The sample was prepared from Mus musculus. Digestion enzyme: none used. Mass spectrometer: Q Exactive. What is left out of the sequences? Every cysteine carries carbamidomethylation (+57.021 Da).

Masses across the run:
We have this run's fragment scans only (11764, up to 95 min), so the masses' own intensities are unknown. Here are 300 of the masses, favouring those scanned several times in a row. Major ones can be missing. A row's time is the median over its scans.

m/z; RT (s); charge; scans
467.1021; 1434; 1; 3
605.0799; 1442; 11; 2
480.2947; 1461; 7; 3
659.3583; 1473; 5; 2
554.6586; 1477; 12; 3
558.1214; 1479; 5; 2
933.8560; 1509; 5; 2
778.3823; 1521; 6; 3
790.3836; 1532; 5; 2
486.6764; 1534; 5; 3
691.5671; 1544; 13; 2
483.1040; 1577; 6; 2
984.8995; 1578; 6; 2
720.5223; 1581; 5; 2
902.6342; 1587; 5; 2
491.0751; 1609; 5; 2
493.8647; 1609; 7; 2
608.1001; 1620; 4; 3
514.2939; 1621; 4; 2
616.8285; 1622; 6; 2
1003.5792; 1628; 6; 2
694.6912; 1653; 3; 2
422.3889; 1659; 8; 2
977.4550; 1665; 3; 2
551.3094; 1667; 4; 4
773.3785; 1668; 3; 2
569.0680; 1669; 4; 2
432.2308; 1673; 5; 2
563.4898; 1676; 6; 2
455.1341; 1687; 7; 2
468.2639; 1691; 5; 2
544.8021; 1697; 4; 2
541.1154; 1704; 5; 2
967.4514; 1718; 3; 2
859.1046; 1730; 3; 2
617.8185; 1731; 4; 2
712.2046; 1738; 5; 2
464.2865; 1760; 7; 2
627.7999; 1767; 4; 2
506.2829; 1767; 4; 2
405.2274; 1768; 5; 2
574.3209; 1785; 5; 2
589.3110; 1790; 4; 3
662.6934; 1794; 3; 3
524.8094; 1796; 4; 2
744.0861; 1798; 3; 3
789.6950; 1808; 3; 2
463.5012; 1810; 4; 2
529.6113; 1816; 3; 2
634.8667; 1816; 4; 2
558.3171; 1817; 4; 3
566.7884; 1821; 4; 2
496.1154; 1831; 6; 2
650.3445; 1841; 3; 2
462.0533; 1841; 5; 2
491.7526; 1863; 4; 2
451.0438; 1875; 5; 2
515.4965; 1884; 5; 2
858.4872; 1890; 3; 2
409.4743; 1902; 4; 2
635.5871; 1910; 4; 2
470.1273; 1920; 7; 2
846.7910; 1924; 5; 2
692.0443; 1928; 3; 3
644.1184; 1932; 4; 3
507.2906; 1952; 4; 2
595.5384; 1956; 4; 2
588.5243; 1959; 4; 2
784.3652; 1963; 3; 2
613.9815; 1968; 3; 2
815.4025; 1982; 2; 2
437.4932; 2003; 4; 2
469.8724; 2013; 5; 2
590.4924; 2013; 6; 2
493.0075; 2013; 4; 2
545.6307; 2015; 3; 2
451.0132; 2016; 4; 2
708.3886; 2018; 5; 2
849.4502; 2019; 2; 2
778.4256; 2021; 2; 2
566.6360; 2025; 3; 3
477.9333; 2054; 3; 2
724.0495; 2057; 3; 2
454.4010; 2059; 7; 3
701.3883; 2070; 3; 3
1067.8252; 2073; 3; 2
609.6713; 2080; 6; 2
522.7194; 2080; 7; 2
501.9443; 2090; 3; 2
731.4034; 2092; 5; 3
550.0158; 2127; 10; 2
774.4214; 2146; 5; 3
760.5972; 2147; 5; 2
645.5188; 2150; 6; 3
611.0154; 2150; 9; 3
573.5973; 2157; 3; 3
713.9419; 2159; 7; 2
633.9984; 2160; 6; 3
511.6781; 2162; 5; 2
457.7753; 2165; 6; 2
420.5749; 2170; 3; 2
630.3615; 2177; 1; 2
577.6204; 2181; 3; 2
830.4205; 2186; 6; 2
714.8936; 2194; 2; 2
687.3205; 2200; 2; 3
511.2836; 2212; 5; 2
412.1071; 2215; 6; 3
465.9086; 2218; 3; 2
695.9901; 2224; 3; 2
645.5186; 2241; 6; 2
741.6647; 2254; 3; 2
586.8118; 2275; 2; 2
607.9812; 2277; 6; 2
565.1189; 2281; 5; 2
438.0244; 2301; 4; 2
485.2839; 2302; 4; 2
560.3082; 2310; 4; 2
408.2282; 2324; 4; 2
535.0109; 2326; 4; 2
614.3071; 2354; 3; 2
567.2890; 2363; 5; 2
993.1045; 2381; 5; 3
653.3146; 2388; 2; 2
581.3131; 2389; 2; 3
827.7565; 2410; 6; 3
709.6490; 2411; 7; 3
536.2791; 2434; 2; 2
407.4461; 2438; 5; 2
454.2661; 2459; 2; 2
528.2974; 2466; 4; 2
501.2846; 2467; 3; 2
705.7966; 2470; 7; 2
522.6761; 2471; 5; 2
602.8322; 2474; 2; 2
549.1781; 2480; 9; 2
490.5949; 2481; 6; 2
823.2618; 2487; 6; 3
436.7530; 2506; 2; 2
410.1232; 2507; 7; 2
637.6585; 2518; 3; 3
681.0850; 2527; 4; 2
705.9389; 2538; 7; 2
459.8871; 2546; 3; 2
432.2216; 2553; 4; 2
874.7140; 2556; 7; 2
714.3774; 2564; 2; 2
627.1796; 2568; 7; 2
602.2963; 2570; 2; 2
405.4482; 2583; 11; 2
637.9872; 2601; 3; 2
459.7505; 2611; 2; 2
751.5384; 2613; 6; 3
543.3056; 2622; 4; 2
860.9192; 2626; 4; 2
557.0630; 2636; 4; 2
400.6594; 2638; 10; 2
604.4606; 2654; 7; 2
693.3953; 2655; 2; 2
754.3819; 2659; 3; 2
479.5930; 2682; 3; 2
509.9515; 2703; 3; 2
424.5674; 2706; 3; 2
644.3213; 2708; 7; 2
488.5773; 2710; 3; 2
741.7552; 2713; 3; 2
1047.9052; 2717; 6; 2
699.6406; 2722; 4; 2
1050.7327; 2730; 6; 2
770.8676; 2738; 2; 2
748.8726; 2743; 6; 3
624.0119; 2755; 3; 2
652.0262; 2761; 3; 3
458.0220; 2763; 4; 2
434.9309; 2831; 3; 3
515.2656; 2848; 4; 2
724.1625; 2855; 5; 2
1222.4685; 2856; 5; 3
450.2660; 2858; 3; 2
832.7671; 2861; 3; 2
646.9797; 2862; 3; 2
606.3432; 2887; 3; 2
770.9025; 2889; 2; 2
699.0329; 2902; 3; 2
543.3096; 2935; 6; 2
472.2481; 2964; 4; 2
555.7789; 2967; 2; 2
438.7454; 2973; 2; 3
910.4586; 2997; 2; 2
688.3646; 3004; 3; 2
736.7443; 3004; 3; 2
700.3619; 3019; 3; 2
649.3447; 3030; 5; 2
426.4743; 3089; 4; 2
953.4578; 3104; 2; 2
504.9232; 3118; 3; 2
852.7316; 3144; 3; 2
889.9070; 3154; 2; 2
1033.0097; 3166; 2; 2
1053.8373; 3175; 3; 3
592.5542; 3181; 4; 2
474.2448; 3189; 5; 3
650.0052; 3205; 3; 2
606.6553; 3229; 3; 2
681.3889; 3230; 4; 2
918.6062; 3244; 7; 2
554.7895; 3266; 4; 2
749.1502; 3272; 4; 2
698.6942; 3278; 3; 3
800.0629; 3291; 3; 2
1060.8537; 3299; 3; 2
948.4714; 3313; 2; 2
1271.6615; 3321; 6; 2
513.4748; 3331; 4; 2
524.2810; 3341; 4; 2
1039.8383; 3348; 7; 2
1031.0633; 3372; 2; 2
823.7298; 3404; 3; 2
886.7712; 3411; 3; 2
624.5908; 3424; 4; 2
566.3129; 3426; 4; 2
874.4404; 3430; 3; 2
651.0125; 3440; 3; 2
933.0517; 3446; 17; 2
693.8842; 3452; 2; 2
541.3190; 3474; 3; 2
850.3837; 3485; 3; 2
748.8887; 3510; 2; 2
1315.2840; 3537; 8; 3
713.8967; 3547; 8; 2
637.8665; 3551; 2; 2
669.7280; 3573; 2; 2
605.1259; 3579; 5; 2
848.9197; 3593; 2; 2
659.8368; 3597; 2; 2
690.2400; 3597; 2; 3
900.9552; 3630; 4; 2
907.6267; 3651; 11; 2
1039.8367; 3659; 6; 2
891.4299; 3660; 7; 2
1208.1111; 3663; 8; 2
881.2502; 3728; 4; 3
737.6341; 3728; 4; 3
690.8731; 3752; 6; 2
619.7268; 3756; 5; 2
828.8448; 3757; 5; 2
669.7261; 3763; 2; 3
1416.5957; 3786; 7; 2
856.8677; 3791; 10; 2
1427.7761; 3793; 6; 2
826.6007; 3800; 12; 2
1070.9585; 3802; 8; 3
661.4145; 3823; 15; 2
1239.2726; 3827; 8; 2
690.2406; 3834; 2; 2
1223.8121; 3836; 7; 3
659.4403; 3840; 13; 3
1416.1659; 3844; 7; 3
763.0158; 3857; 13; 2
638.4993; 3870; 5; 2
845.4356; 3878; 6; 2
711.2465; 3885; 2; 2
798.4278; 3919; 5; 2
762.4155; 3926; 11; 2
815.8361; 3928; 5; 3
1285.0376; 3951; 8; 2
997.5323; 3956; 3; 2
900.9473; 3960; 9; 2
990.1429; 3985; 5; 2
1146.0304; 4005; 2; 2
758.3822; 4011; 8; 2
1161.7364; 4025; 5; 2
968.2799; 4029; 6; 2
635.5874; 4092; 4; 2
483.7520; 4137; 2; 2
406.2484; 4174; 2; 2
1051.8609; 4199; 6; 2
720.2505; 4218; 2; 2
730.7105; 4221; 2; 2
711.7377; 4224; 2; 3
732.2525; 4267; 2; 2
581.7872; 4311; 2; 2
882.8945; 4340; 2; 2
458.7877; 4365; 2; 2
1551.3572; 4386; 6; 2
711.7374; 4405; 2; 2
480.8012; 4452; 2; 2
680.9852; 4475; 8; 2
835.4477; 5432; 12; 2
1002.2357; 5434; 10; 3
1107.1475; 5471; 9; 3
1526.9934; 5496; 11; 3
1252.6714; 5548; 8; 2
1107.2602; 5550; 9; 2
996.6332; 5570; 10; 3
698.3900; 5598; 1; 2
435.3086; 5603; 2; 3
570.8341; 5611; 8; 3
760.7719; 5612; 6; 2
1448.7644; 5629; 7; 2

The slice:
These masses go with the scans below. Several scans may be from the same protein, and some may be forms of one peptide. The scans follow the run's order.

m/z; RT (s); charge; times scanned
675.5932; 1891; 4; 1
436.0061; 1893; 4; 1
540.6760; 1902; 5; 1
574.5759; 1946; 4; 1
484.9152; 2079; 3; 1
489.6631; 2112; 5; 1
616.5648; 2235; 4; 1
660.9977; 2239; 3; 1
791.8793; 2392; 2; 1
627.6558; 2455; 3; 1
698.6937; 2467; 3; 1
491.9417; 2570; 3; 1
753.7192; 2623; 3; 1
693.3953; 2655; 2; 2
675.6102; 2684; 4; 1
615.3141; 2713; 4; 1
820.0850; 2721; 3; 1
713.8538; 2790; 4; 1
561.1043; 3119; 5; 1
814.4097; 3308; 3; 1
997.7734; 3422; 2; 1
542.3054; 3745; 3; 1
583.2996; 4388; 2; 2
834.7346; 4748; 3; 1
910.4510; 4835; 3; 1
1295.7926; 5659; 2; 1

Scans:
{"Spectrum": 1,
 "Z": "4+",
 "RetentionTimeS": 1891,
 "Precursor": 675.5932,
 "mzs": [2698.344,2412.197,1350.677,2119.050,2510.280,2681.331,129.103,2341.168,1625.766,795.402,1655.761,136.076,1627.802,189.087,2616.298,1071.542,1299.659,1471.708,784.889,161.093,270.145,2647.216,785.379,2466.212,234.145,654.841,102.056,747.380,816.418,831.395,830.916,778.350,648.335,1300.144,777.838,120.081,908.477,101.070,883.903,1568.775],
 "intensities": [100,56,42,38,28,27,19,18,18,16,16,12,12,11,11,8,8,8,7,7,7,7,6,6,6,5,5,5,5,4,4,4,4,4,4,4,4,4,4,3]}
Sequence: TSVATKKTEQGPPSSEYIFERESK [very high]
Protein: Ornithine aminotransferase, mitochondrial (Oat, P29758)
Annotated peaks: 101.070 imm. Q; 102.056 imm. E; 120.081 imm. F; 129.103 y1-H2O; 136.076 imm. Y; 161.093 a2; 189.087 b2; 234.145 y2; 270.145 b3-H2O; 648.335 y5; 654.841 b13-NH3++; 747.380 y19+++; 784.889 y13++; 795.402 y6; 908.477 y7; 1071.542 y8; 1299.659 y23++; 1471.708 y12; 1568.775 y13; 1625.766 y14; 2341.168 y20; 2412.197 y21; 2466.212 b22

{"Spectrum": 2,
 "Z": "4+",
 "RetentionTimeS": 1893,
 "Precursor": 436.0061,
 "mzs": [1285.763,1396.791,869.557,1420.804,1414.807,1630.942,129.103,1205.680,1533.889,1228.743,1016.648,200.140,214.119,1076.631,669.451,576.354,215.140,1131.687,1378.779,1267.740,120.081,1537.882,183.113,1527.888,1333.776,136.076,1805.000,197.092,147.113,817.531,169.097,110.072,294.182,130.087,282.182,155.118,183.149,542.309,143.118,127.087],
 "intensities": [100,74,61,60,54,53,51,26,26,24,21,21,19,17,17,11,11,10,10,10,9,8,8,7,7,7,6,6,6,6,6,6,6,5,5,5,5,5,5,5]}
Sequence: VNIEGPDAKLKGPKFK [low]
Protein: AHNAK nucleoprotein (Ahnak, E9Q616), if the peptide is right
Annotated peaks: 120.081 imm. F; 129.103 y1-H2O; 130.087 y1-NH3; 147.113 y1; 197.092 b2-NH3; 200.140 int AK; 214.119 b2; 294.182 y2; 576.354 y5; 817.531 y7; 1131.687 y10; 1228.743 y11; 1285.763 y12; 1396.791 y13-H2O; 1414.807 y13; 1527.888 y14

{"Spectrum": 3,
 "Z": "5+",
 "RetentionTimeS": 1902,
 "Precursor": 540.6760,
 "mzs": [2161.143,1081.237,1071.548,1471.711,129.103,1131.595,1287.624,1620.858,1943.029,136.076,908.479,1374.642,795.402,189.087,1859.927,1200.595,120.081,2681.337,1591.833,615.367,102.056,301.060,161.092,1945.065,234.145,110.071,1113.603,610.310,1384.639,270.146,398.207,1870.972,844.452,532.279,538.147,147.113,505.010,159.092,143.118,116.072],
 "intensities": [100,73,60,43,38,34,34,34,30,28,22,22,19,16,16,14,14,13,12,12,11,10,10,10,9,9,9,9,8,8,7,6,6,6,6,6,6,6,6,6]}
The same neutral mass as scan 1, in a different charge state and at about the same time. The peaks in common include that scan's b2, y2, y6, y7, y8 and y12.
Sequence: TSVATKKTEQGPPSSEYIFERESK [high]
Protein: Ornithine aminotransferase, mitochondrial (Oat, P29758)
Annotated peaks: 102.056 imm. E; 120.081 imm. F; 129.103 y1-H2O; 136.076 imm. Y; 147.113 y1; 161.092 a2; 189.087 b2; 234.145 y2; 270.146 b3-H2O; 398.207 y6++; 795.402 y6; 908.479 y7; 1071.548 y8; 1113.603 b11-H2O; 1131.595 b11; 1200.595 y9; 1287.624 y10; 1374.642 y11; 1471.711 y12

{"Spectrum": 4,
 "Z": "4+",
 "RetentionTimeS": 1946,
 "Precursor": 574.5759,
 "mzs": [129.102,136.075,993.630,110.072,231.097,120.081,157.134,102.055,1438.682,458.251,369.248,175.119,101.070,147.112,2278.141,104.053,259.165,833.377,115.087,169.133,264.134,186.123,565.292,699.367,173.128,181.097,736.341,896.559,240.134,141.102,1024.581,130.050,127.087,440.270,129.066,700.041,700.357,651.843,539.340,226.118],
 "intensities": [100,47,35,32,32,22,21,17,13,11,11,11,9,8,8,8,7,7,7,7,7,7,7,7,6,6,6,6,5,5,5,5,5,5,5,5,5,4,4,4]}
Sequence: NKKLEEGGPVYSPPAQVVVRK [low]
Protein: Mitochondrial proton/calcium exchanger protein (Letm1, Q9Z2I0), if the peptide is right
Annotated peaks: 101.070 imm. Q; 102.055 imm. E; 129.102 y1-H2O; 136.075 imm. Y; 147.112 y1; 186.123 b3++; 226.118 b2-NH3; 440.270 y8-NH3++; 651.843 b12++; 700.357 b13++; 896.559 y8; 993.630 y9

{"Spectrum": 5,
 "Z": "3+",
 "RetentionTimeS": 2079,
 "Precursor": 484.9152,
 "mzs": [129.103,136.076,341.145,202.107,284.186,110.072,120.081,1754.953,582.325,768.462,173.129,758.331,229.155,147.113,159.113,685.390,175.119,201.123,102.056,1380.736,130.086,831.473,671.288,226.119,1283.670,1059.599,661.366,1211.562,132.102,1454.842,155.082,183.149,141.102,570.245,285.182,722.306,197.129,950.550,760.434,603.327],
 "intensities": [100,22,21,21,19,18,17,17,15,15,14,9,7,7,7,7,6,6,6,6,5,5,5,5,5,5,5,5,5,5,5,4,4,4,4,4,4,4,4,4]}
Sequence: IKPGADLSTGHDEL [high]
Protein: Stromal cell-derived factor 2-like protein 1 (Sdf2l1, Q9ESP1)
Annotated peaks: 102.056 imm. E; 110.072 imm. H; 132.102 y1; 570.245 y5; 582.325 b6; 671.288 y6; 758.331 y7; 1211.562 y12

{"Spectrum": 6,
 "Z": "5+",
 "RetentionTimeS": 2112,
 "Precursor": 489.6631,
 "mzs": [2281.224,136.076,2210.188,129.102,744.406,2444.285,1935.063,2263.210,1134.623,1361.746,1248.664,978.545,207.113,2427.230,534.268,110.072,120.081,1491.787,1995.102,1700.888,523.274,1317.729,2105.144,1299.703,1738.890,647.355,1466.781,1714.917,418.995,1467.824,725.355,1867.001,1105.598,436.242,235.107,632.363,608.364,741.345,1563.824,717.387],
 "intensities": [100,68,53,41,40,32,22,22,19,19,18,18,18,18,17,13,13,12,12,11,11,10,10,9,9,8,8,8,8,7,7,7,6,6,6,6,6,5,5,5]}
Sequence: YASQKKTFEINPRHPLIRDM [very high]
Protein: Endoplasmin (Hsp90b1, P08113)
Annotated peaks: 110.072 imm. H; 120.081 imm. F; 136.076 imm. Y; 207.113 a2; 235.107 b2; 534.268 y4; 647.355 y5; 744.406 y6; 1105.598 y18++; 1134.623 y9; 1248.664 y10; 1361.746 y11; 1563.824 b13; 1700.888 b14; 1867.001 y15; 1995.102 y16; 2105.144 y17-H2O; 2210.188 y18; 2263.210 y19-H2O; 2281.224 y19; 2444.285 p

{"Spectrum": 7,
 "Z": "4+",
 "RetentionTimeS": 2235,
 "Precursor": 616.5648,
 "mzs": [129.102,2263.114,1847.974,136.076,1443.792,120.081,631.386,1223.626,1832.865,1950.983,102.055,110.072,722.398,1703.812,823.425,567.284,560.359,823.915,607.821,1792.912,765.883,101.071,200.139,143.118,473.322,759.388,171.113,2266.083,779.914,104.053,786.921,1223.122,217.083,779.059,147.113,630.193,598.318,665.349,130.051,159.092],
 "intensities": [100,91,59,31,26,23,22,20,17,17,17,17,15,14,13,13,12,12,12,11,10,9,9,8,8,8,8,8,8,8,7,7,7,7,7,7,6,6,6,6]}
Sequence: KAPSEASFSDVRLEEGEASGLRK [very high]
Protein: Conserved oligomeric Golgi complex subunit 3 (Cog3, Q8CI04)
Annotated peaks: 102.055 imm. E; 120.081 imm. F; 129.102 y1-H2O; 147.113 y1; 200.139 b2; 473.322 y4; 560.359 y5; 567.284 b6-NH3; 598.318 y16+++; 631.386 y6; 722.398 y13++; 759.388 b14++; 779.059 y22+++; 779.914 y14++; 823.425 y15++; 823.915 b15++; 1443.792 y13; 1703.812 b16; 1792.912 y16; 1832.865 b17; 1950.983 y18

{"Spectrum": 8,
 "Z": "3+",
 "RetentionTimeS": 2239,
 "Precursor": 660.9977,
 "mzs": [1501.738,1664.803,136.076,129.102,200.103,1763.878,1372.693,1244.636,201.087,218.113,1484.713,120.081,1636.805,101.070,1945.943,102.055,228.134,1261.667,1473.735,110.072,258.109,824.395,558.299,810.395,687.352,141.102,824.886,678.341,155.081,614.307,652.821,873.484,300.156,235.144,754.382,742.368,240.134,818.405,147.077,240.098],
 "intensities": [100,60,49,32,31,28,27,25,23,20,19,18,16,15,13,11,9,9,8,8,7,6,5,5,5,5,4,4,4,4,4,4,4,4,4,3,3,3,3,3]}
Sequence: KQARFLENQEQEYVQA [high]
Protein: Annexin A1 (Anxa1, P10107)
Annotated peaks: 101.070 imm. Q; 102.055 imm. E; 120.081 b2-H2O++; 136.076 imm. Y; 200.103 y2-H2O; 201.087 y2-NH3; 218.113 y2; 228.134 int VQ; 240.098 int QE-H2O; 240.134 b2-NH3; 258.109 int QE; 300.156 y3-NH3; 558.299 b9++; 614.307 b10-NH3++; 678.341 b11-NH3++; 742.368 b12-H2O++; 824.395 b13-NH3++; 873.484 b7; 1244.636 b10; 1372.693 b11; 1473.735 a12; 1484.713 b12-NH3; 1501.738 b12; 1636.805 a13; 1664.803 b13; 1763.878 b14

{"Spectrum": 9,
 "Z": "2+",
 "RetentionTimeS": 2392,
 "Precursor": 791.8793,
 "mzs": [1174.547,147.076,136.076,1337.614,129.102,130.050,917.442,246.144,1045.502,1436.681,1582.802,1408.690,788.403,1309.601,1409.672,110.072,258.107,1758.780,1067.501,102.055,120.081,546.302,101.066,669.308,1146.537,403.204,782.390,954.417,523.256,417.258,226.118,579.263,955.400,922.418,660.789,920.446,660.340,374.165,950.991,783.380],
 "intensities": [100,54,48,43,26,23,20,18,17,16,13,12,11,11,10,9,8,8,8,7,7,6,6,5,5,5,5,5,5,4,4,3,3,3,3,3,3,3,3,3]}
Sequence: RFLENQEQEYVQ [very high]
Protein: Annexin A1 (Anxa1, P10107)
Annotated peaks: 102.055 imm. E; 120.081 imm. F; 130.050 y1-NH3; 136.076 imm. Y; 147.076 y1; 246.144 y2; 258.107 int QE; 417.258 b3; 523.256 b8++; 546.302 b4; 579.263 b9-NH3++; 660.340 b5; 660.789 b10-NH3++; 669.308 b10++; 788.403 b6; 917.442 b7; 1045.502 b8; 1174.547 b9; 1337.614 b10; 1408.690 a11; 1436.681 b11

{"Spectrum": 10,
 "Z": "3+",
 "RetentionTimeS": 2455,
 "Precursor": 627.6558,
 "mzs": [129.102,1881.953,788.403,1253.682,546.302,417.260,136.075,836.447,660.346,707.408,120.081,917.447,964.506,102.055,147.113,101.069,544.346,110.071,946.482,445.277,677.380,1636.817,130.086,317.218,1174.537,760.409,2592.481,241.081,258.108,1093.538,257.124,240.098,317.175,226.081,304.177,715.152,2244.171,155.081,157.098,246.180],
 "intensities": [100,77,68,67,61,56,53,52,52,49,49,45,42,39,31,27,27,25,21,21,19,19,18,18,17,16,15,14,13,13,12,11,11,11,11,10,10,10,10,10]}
Against scan 9, this peptide measures about 298.20 Da heavier. Shared peaks include that scan's b3, b4, b5, b6, b7 and b9. Moved by the same mass: that scan's y1 to 445.277 (y4 here), y2 to 544.346 (y5 here).
Sequence: RFLENQEQEYVQAVK [very high]
Protein: Annexin A1 (Anxa1, P10107)
Annotated peaks: 102.055 imm. E; 120.081 imm. F; 129.102 y1-H2O; 130.086 y1-NH3; 136.075 imm. Y; 147.113 y1; 240.098 int QE-H2O; 246.180 y2; 258.108 int QE; 304.177 b2; 317.218 y3; 417.260 b3; 445.277 y4; 544.346 y5; 546.302 b4; 660.346 b5; 707.408 y6; 760.409 a6; 788.403 b6; 836.447 y7; 917.447 b7; 964.506 y8; 1093.538 y9; 1174.537 b9

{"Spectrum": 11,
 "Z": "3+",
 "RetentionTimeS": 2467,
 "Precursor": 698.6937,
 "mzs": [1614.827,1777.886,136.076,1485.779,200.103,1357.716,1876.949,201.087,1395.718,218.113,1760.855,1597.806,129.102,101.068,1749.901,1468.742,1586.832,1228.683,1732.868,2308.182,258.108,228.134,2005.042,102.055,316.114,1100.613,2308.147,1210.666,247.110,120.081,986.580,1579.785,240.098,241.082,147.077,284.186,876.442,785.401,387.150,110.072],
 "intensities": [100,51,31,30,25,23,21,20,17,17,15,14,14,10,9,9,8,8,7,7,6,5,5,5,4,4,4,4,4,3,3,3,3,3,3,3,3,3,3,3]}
Relative to scan 8, this peptide measures about 113.09 Da heavier. Recurring here: scan 8's y2. Moved by the same mass: that scan's b7 to 986.580 (b8 here), b10 to 1357.716 (b11 here), b11 to 1485.779 (b12 here), b12 to 1614.827 (b13 here), b13 to 1777.886 (b14 here).
Sequence: LKQARFLENQEQEYVQA [very high]
Protein: Annexin A1 (Anxa1, P10107)
Annotated peaks: 102.055 imm. E; 120.081 imm. F; 136.076 imm. Y; 200.103 y2-H2O; 201.087 y2-NH3; 218.113 y2; 228.134 int VQ; 240.098 int QE-H2O; 258.108 int QE; 387.150 int EQE; 986.580 b8; 1100.613 b9; 1210.666 b10-H2O; 1228.683 b10; 1357.716 b11; 1468.742 b12-NH3; 1485.779 b12; 1586.832 a13; 1597.806 b13-NH3; 1614.827 b13; 1749.901 a14; 1760.855 b14-NH3; 1777.886 b14; 1876.949 b15; 2005.042 b16

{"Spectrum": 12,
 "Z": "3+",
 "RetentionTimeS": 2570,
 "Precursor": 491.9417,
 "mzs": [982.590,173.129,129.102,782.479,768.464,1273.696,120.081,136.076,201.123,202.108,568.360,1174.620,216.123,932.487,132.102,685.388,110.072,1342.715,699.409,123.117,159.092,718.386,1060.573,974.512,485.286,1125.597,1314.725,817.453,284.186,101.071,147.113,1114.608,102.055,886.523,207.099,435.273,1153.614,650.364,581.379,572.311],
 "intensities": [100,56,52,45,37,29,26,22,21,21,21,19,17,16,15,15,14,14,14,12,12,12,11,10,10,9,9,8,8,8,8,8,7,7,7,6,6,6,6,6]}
Sequence: TVVNKDVFRDPAL [very high]
Protein: Large ribosomal subunit protein eL27 (Rpl27, P61358)
Annotated peaks: 120.081 imm. F; 132.102 y1; 173.129 a2; 201.123 b2; 718.386 y6; 817.453 y7; 932.487 y8; 1060.573 y9; 1174.620 b10; 1273.696 y11; 1342.715 b12

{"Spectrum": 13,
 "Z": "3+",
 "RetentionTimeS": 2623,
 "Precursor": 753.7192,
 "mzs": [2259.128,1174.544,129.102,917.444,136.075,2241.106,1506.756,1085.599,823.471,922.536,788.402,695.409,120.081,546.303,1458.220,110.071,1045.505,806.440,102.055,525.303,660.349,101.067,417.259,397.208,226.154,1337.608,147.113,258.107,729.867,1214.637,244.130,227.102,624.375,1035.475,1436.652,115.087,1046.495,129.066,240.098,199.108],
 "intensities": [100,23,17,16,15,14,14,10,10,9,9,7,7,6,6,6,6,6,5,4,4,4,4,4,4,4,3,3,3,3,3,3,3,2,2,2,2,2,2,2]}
Against scan 10, the neutral mass is about 378.19 Da heavier. Recurring here: scan 10's b3, b4, b5, b6, b7, b9 and y1. Shifted by that mass: scan 10's y2 to 624.375 (y5 here), y3 to 695.409 (y6 here), y4 to 823.471 (y7 here), y5 to 922.536 (y8 here), y6 to 1085.599 (y9 here).
Sequence: RFLENQEQEYVQAVKSYK [very high]
Protein: Annexin A1 (Anxa1, P10107)
Annotated peaks: 102.055 imm. E; 120.081 imm. F; 129.102 y1-H2O; 136.075 imm. Y; 147.113 y1; 199.108 y3++; 240.098 int QE-H2O; 258.107 int QE; 397.208 y3; 417.259 b3; 525.303 y4; 546.303 b4; 624.375 y5; 660.349 b5; 695.409 y6; 788.402 b6; 806.440 y7-NH3; 823.471 y7; 917.444 b7; 922.536 y8; 1045.505 b8; 1085.599 y9; 1174.544 b9; 1214.637 y10; 1337.608 b10; 2259.128 p

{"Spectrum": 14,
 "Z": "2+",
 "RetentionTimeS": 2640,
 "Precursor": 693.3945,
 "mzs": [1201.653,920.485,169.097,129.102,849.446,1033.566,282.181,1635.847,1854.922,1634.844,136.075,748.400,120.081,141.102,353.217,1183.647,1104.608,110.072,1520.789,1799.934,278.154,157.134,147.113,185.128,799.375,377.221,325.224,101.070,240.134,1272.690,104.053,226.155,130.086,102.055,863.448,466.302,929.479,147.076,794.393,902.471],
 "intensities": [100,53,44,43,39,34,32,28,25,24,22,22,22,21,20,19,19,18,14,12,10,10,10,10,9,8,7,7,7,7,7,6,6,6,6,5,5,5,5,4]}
Sequence: LAPALATGNTVVMK [very high]
Protein: Aldehyde dehydrogenase X, mitochondrial (Aldh1b1, Q9CZS1)
Annotated peaks: 104.053 imm. M; 129.102 y1-H2O; 130.086 y1-NH3; 141.102 int AP-CO; 147.113 y1; 157.134 a2; 169.097 int AP; 185.128 b2; 240.134 int APA; 278.154 y2; 282.181 b3; 325.224 a4; 353.217 b4; 377.221 y3; 466.302 b5; 748.400 y7; 849.446 y8; 902.471 y9-H2O; 920.485 y9; 1033.566 y10; 1104.608 y11; 1183.647 y12-H2O; 1201.653 y12; 1272.690 y13

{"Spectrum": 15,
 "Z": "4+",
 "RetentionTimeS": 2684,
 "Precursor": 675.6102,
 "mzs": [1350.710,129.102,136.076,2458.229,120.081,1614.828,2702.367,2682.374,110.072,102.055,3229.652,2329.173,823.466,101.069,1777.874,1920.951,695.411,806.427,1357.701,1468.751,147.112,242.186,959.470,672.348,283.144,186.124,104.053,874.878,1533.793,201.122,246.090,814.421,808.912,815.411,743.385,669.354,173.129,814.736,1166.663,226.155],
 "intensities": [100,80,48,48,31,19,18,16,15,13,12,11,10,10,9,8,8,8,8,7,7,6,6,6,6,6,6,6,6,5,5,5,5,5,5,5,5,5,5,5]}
Against scan 13, this peptide measures about 440.28 Da heavier. The peaks in common include that scan's y1, y6 and y7. Shifted by that mass: scan 13's b7 to 1357.701 (b11 here), b9 to 1614.828 (b13 here), b10 to 1777.874 (b14 here).
Sequence: LKQARFLENQEQEYVQAVKSYK [high]
Protein: Annexin A1 (Anxa1, P10107)
Annotated peaks: 102.055 imm. E; 120.081 imm. F; 129.102 y1-H2O; 136.076 imm. Y; 147.112 y1; 242.186 b2; 695.411 y6; 743.385 b12++; 806.427 y7-NH3; 823.466 y7; 1357.701 b11; 1468.751 b12-NH3; 1614.828 b13; 1777.874 b14; 2458.229 y20

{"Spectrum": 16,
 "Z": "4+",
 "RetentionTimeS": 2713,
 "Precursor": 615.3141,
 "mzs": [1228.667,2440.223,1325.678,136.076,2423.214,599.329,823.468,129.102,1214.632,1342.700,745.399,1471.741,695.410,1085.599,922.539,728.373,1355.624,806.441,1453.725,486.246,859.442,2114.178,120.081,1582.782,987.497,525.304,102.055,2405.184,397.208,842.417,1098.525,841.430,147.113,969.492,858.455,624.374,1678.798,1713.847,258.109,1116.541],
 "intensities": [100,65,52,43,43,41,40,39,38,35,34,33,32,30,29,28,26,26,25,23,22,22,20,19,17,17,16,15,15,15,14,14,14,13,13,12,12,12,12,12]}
Against scan 13, this peptide measures about 199.09 Da heavier. Recurring here: scan 13's y3, y4, y5, y6, y7, y8, y9 and y10. Moved by the same mass: scan 13's b4 to 745.399 (b6 here), b5 to 859.442 (b7 here), b6 to 987.497 (b8 here), b7 to 1116.541 (b9 here).
Sequence: QARFLENQEQEYVQAVKSYK [very high]
Protein: Annexin A1 (Anxa1, P10107)
Annotated peaks: 102.055 imm. E; 120.081 imm. F; 129.102 y1-H2O; 136.076 imm. Y; 147.113 y1; 258.109 int QE; 397.208 y3; 486.246 b4-NH3; 525.304 y4; 599.329 b5-NH3; 624.374 y5; 695.410 y6; 728.373 b6-NH3; 745.399 b6; 806.441 y7-NH3; 823.468 y7; 841.430 b7-H2O; 842.417 b7-NH3; 859.442 b7; 922.539 y8; 969.492 b8-H2O; 987.497 b8; 1085.599 y9; 1098.525 b9-H2O; 1116.541 b9; 1214.632 y10; 1325.678 y11-NH3; 1342.700 y11; 1355.624 b11-H2O; 1453.725 y12-H2O; 1471.741 y12; 1582.782 y13-NH3; 1713.847 y14

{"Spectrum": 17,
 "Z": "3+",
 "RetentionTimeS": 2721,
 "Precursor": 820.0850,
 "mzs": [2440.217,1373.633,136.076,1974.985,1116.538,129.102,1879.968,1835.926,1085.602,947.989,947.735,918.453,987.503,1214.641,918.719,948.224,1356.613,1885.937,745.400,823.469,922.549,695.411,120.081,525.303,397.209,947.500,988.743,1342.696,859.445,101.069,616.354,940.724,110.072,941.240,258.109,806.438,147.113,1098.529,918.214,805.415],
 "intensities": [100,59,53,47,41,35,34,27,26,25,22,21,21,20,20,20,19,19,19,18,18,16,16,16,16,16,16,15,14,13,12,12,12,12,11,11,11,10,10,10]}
Same neutral mass as scan 16, in a different charge state and at about the same time. Recurring here: that scan's y3, y4, y6, y7, y8, y9, y10 and y11.
Sequence: QARFLENQEQEYVQAVKSYK [very high]
Protein: Annexin A1 (Anxa1, P10107)
Annotated peaks: 101.069 a1; 120.081 imm. F; 129.102 y1-H2O; 136.076 imm. Y; 147.113 y1; 258.109 int QE; 397.209 y3; 525.303 y4; 616.354 b5; 695.411 y6; 745.400 b6; 806.438 y7-NH3; 823.469 y7; 859.445 b7; 922.549 y8; 987.503 b8; 1085.602 y9; 1098.529 b9-H2O; 1116.538 b9; 1214.641 y10; 1342.696 y11; 1356.613 b11-NH3; 1373.633 b11

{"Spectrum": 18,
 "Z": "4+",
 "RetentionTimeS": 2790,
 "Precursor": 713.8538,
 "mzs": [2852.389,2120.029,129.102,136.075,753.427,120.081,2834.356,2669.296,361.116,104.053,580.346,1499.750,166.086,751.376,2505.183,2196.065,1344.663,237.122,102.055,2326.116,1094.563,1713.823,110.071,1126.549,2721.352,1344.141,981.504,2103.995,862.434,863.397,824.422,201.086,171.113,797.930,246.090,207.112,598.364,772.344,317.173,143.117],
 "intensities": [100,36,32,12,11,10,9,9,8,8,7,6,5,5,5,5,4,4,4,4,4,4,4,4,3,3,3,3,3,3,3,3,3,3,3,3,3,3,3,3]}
Sequence: MNDIKPIWQRPSKEVEEDEYKAF [high]
Protein: Endoplasmin (Hsp90b1, P08113)
Annotated peaks: 102.055 imm. E; 104.053 imm. M; 120.081 imm. F; 136.075 imm. Y; 166.086 y1; 237.122 y2; 246.090 b2; 361.116 b3; 772.344 y6; 797.930 b13++; 1344.141 b22++; 2196.065 b18; 2669.296 b22-H2O; 2721.352 y22; 2852.389 p

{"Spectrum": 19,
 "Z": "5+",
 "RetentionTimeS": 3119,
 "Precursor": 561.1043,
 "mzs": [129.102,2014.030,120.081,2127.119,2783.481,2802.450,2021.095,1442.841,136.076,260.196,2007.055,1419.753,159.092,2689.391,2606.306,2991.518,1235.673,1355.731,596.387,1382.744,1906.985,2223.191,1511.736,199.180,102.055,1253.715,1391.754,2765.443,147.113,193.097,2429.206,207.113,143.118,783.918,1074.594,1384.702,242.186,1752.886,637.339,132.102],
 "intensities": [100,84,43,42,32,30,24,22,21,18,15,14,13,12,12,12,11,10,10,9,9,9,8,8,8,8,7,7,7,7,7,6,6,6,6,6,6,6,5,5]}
Sequence: IKKIADEKYNDTFWKEFGTNIKL [high]
Protein: Endoplasmin (Hsp90b1, P08113)
Annotated peaks: 102.055 imm. E; 120.081 imm. F; 132.102 y1; 136.076 imm. Y; 159.092 imm. W; 242.186 b2; 260.196 y2; 783.918 b13++; 1235.673 y10; 1382.744 y11; 1391.754 a12; 1419.753 b12; 1752.886 b14; 2429.206 b20

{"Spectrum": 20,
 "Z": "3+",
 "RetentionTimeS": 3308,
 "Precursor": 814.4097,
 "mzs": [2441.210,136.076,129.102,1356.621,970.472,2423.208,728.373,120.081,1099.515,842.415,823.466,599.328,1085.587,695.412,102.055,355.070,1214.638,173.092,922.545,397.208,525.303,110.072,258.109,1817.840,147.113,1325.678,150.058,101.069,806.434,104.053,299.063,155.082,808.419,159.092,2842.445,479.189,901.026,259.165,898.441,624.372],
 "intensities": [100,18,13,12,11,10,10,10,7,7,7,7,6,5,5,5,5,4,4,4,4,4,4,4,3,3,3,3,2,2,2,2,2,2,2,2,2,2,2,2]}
Compared with scan 16, this peptide measures about 17.02 Da lighter. The peaks in common include that scan's y3, y4, y5, y6, y7, y8, y9 and y10. Shifted by that mass: scan 16's b6 to 728.373, b7 to 842.415, b8 to 970.472, b9 to 1099.515.
Sequence: [Gln->pyro-Glu]-QARFLENQEQEYVQAVKSYK [very high]
Protein: Annexin A1 (Anxa1, P10107)
Annotated peaks: 102.055 imm. E; 120.081 imm. F; 129.102 y1-H2O; 136.076 imm. Y; 147.113 y1; 155.082 a2; 258.109 int QE; 397.208 y3; 525.303 y4; 599.328 b5; 624.372 y5; 695.412 y6; 728.373 b6; 806.434 y7-NH3; 823.466 y7; 842.415 b7; 922.545 y8; 970.472 b8; 1085.587 y9; 1099.515 b9; 1214.638 y10; 1325.678 y11-NH3; 1356.621 b11; 1817.840 b15; 2441.210 p

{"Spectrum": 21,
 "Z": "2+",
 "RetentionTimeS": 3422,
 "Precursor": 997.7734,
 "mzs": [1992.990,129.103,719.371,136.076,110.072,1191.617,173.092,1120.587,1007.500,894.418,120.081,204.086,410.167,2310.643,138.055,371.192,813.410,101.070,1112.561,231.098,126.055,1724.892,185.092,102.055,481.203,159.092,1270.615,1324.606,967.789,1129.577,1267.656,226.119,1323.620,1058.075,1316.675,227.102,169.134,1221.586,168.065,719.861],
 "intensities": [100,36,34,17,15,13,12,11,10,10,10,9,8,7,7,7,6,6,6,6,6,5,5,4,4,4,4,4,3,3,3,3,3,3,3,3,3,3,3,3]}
Sequence: no peptide assigned

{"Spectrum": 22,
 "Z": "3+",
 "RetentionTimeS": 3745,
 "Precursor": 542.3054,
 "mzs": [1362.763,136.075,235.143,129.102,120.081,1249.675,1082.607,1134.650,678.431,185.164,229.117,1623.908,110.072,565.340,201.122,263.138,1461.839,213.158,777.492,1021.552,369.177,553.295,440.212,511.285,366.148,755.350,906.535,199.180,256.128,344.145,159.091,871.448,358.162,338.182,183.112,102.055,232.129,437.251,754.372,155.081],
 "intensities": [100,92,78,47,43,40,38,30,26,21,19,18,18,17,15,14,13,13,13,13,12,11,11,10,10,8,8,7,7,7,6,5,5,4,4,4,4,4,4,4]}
Sequence: YVLDLDEVIKVYR [very high]
Protein: Aldehyde dehydrogenase X, mitochondrial (Aldh1b1, Q9CZS1)
Annotated peaks: 102.055 imm. E; 136.075 imm. Y; 185.164 int VL-CO; 201.122 int LD-CO; 213.158 int VL; 229.117 int LD; 235.143 a2; 263.138 b2; 338.182 y2; 344.145 int DLD; 358.162 int LDE; 437.251 y3; 511.285 y8++; 565.340 y4; 678.431 y5; 777.492 y6; 906.535 y7; 1021.552 y8; 1134.650 y9; 1249.675 y10; 1362.763 y11; 1461.839 y12

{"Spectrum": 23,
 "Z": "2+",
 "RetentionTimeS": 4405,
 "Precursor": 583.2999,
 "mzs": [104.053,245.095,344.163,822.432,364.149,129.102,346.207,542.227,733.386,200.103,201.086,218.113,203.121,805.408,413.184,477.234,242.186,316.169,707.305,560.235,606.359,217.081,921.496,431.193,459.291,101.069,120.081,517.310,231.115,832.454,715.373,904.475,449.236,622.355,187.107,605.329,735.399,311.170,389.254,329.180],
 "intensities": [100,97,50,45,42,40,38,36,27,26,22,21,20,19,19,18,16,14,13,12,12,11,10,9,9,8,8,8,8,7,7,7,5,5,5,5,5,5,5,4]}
Sequence: [Acetyl]-AMVSEFLKQA [very high]
Protein: Annexin A1 (Anxa1, P10107)
Annotated peaks: 104.053 imm. M; 120.081 imm. F; 187.107 int VS; 200.103 y2-H2O; 201.086 y2-NH3; 203.121 int MV-CO; 217.081 int SE; 218.113 y2; 231.115 int MV; 242.186 int LK; 245.095 b2; 316.169 a3; 329.180 y3-NH3; 344.163 b3; 346.207 y3; 364.149 int SEF; 389.254 int FLK; 413.184 b4-H2O; 431.193 b4; 459.291 y4; 477.234 int SEFL; 517.310 int FLKQ; 542.227 b5-H2O; 560.235 b5; 606.359 y5; 707.305 b6; 735.399 y6; 805.408 y7-NH3; 822.432 y7; 904.475 y8-NH3; 921.496 y8

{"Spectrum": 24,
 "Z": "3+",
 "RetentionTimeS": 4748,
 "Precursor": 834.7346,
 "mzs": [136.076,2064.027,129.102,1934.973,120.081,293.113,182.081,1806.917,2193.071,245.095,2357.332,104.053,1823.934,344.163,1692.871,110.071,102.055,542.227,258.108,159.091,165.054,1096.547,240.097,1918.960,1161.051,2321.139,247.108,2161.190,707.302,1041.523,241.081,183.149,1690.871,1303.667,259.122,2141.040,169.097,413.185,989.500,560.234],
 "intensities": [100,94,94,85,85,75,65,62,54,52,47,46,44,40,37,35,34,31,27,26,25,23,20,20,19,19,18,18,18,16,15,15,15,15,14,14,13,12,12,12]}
Relative to scan 23, this peptide measures about 1336.60 Da heavier. Shared peaks include scan 23's b2, b3, b5 and b6.
Sequence: [Acetyl]-AMVSEFLKQARFLENQEQEY [very high]
Protein: Annexin A1 (Anxa1, P10107)
Annotated peaks: 102.055 imm. E; 104.053 imm. M; 120.081 imm. F; 136.076 imm. Y; 182.081 y1; 240.097 int QE-H2O; 245.095 b2; 258.108 int QE; 293.113 y2-H2O; 344.163 b3; 413.185 b4-H2O; 542.227 b5-H2O; 560.234 b5; 707.302 b6; 1096.547 b18++; 1161.051 b19++; 1303.667 b11; 1692.871 b14; 1806.917 b15; 1934.973 b16; 2064.027 b17; 2141.040 y17-H2O; 2321.139 b19

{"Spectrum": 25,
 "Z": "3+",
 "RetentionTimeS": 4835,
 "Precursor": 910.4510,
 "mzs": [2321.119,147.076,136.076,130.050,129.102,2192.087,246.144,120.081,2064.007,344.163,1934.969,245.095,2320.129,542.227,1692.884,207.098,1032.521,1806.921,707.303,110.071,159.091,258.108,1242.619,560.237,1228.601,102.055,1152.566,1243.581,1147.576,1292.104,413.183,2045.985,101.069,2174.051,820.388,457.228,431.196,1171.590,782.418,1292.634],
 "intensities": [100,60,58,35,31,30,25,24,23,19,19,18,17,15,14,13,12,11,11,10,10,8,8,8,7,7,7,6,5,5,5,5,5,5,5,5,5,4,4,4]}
Compared with scan 24, the neutral mass is about 227.15 Da heavier. Shared peaks include scan 24's b3, b5, b6, b14, b15, b16, b17 and b19.
Sequence: [Acetyl]-AMVSEFLKQARFLENQEQEYVQ [very high]
Protein: Annexin A1 (Anxa1, P10107)
Annotated peaks: 102.055 imm. E; 120.081 imm. F; 130.050 y1-NH3; 136.076 imm. Y; 147.076 y1; 245.095 b2; 246.144 y2; 258.108 int QE; 344.163 b3; 413.183 b4-H2O; 431.196 b4; 542.227 b5-H2O; 560.237 b5; 707.303 b6; 782.418 b13++; 820.388 b7; 1032.521 b17++; 1147.576 b10; 1692.884 b14; 1806.921 b15; 1934.969 b16; 2045.985 b17-H2O; 2064.007 b17; 2174.051 b18-H2O; 2192.087 b18; 2321.119 b19

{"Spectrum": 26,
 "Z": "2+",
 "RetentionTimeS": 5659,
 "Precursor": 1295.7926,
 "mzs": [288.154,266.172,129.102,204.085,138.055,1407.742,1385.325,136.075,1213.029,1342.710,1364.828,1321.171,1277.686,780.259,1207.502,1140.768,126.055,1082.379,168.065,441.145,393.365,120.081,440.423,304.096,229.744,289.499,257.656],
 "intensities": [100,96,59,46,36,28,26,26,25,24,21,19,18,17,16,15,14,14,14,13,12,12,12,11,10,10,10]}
Sequence: no confident match

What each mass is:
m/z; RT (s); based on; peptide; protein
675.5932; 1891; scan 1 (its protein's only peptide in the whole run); TSVATKKTEQGPPSSEYIFERESK; Oat (rests on one peptide)
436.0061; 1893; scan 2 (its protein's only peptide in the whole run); VNIEGPDAKLKGPKFK (uncertain); Ahnak, if the peptide is right (rests on one peptide)
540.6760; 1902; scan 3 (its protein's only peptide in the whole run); TSVATKKTEQGPPSSEYIFERESK; Oat (rests on one peptide)
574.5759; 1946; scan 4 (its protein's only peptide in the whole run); NKKLEEGGPVYSPPAQVVVRK (uncertain); Letm1, if the peptide is right (rests on one peptide)
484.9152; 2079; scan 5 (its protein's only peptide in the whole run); IKPGADLSTGHDEL; Sdf2l1 (rests on one peptide)
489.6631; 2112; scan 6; YASQKKTFEINPRHPLIRDM; Hsp90b1
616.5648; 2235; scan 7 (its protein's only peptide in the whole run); KAPSEASFSDVRLEEGEASGLRK; Cog3 (rests on one peptide)
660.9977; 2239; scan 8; KQARFLENQEQEYVQA; Anxa1
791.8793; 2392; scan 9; RFLENQEQEYVQ; Anxa1
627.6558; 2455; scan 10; RFLENQEQEYVQAVK; Anxa1
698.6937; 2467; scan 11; LKQARFLENQEQEYVQA; Anxa1
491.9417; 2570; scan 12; TVVNKDVFRDPAL; Rpl27
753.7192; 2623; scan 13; RFLENQEQEYVQAVKSYK; Anxa1
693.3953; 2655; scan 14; LAPALATGNTVVMK; Aldh1b1
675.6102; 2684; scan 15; LKQARFLENQEQEYVQAVKSYK; Anxa1
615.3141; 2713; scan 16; QARFLENQEQEYVQAVKSYK; Anxa1
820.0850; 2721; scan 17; QARFLENQEQEYVQAVKSYK; Anxa1
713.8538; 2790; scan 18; MNDIKPIWQRPSKEVEEDEYKAF; Hsp90b1
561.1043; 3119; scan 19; IKKIADEKYNDTFWKEFGTNIKL; Hsp90b1
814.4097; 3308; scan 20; [Gln->pyro-Glu]-QARFLENQEQEYVQAVKSYK; Anxa1
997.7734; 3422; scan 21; unlabelled; -
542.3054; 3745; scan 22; YVLDLDEVIKVYR; Aldh1b1
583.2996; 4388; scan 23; [Acetyl]-AMVSEFLKQA; Anxa1
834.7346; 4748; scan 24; [Acetyl]-AMVSEFLKQARFLENQEQEY; Anxa1
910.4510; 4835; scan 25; [Acetyl]-AMVSEFLKQARFLENQEQEYVQ; Anxa1
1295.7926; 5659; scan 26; unlabelled; -

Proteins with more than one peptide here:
- Scans 6, 18 and 19: 3 peptides of Endoplasmin (Hsp90b1, P08113). These scans cover residues 336-358, 472-494 and 678-697 of its 802 residues.
- Scans 8, 9, 10, 11, 13, 15, 16, 17, 20, 23, 24 and 25: 10 peptides of Annexin A1 (Anxa1, P10107). These scans cover residues 2-29 of its 346 residues.
- Scans 14 and 22: 2 peptides of Aldehyde dehydrogenase X, mitochondrial (Aldh1b1, Q9CZS1). These scans cover residues 137-149 and 198-211 of its 519 residues.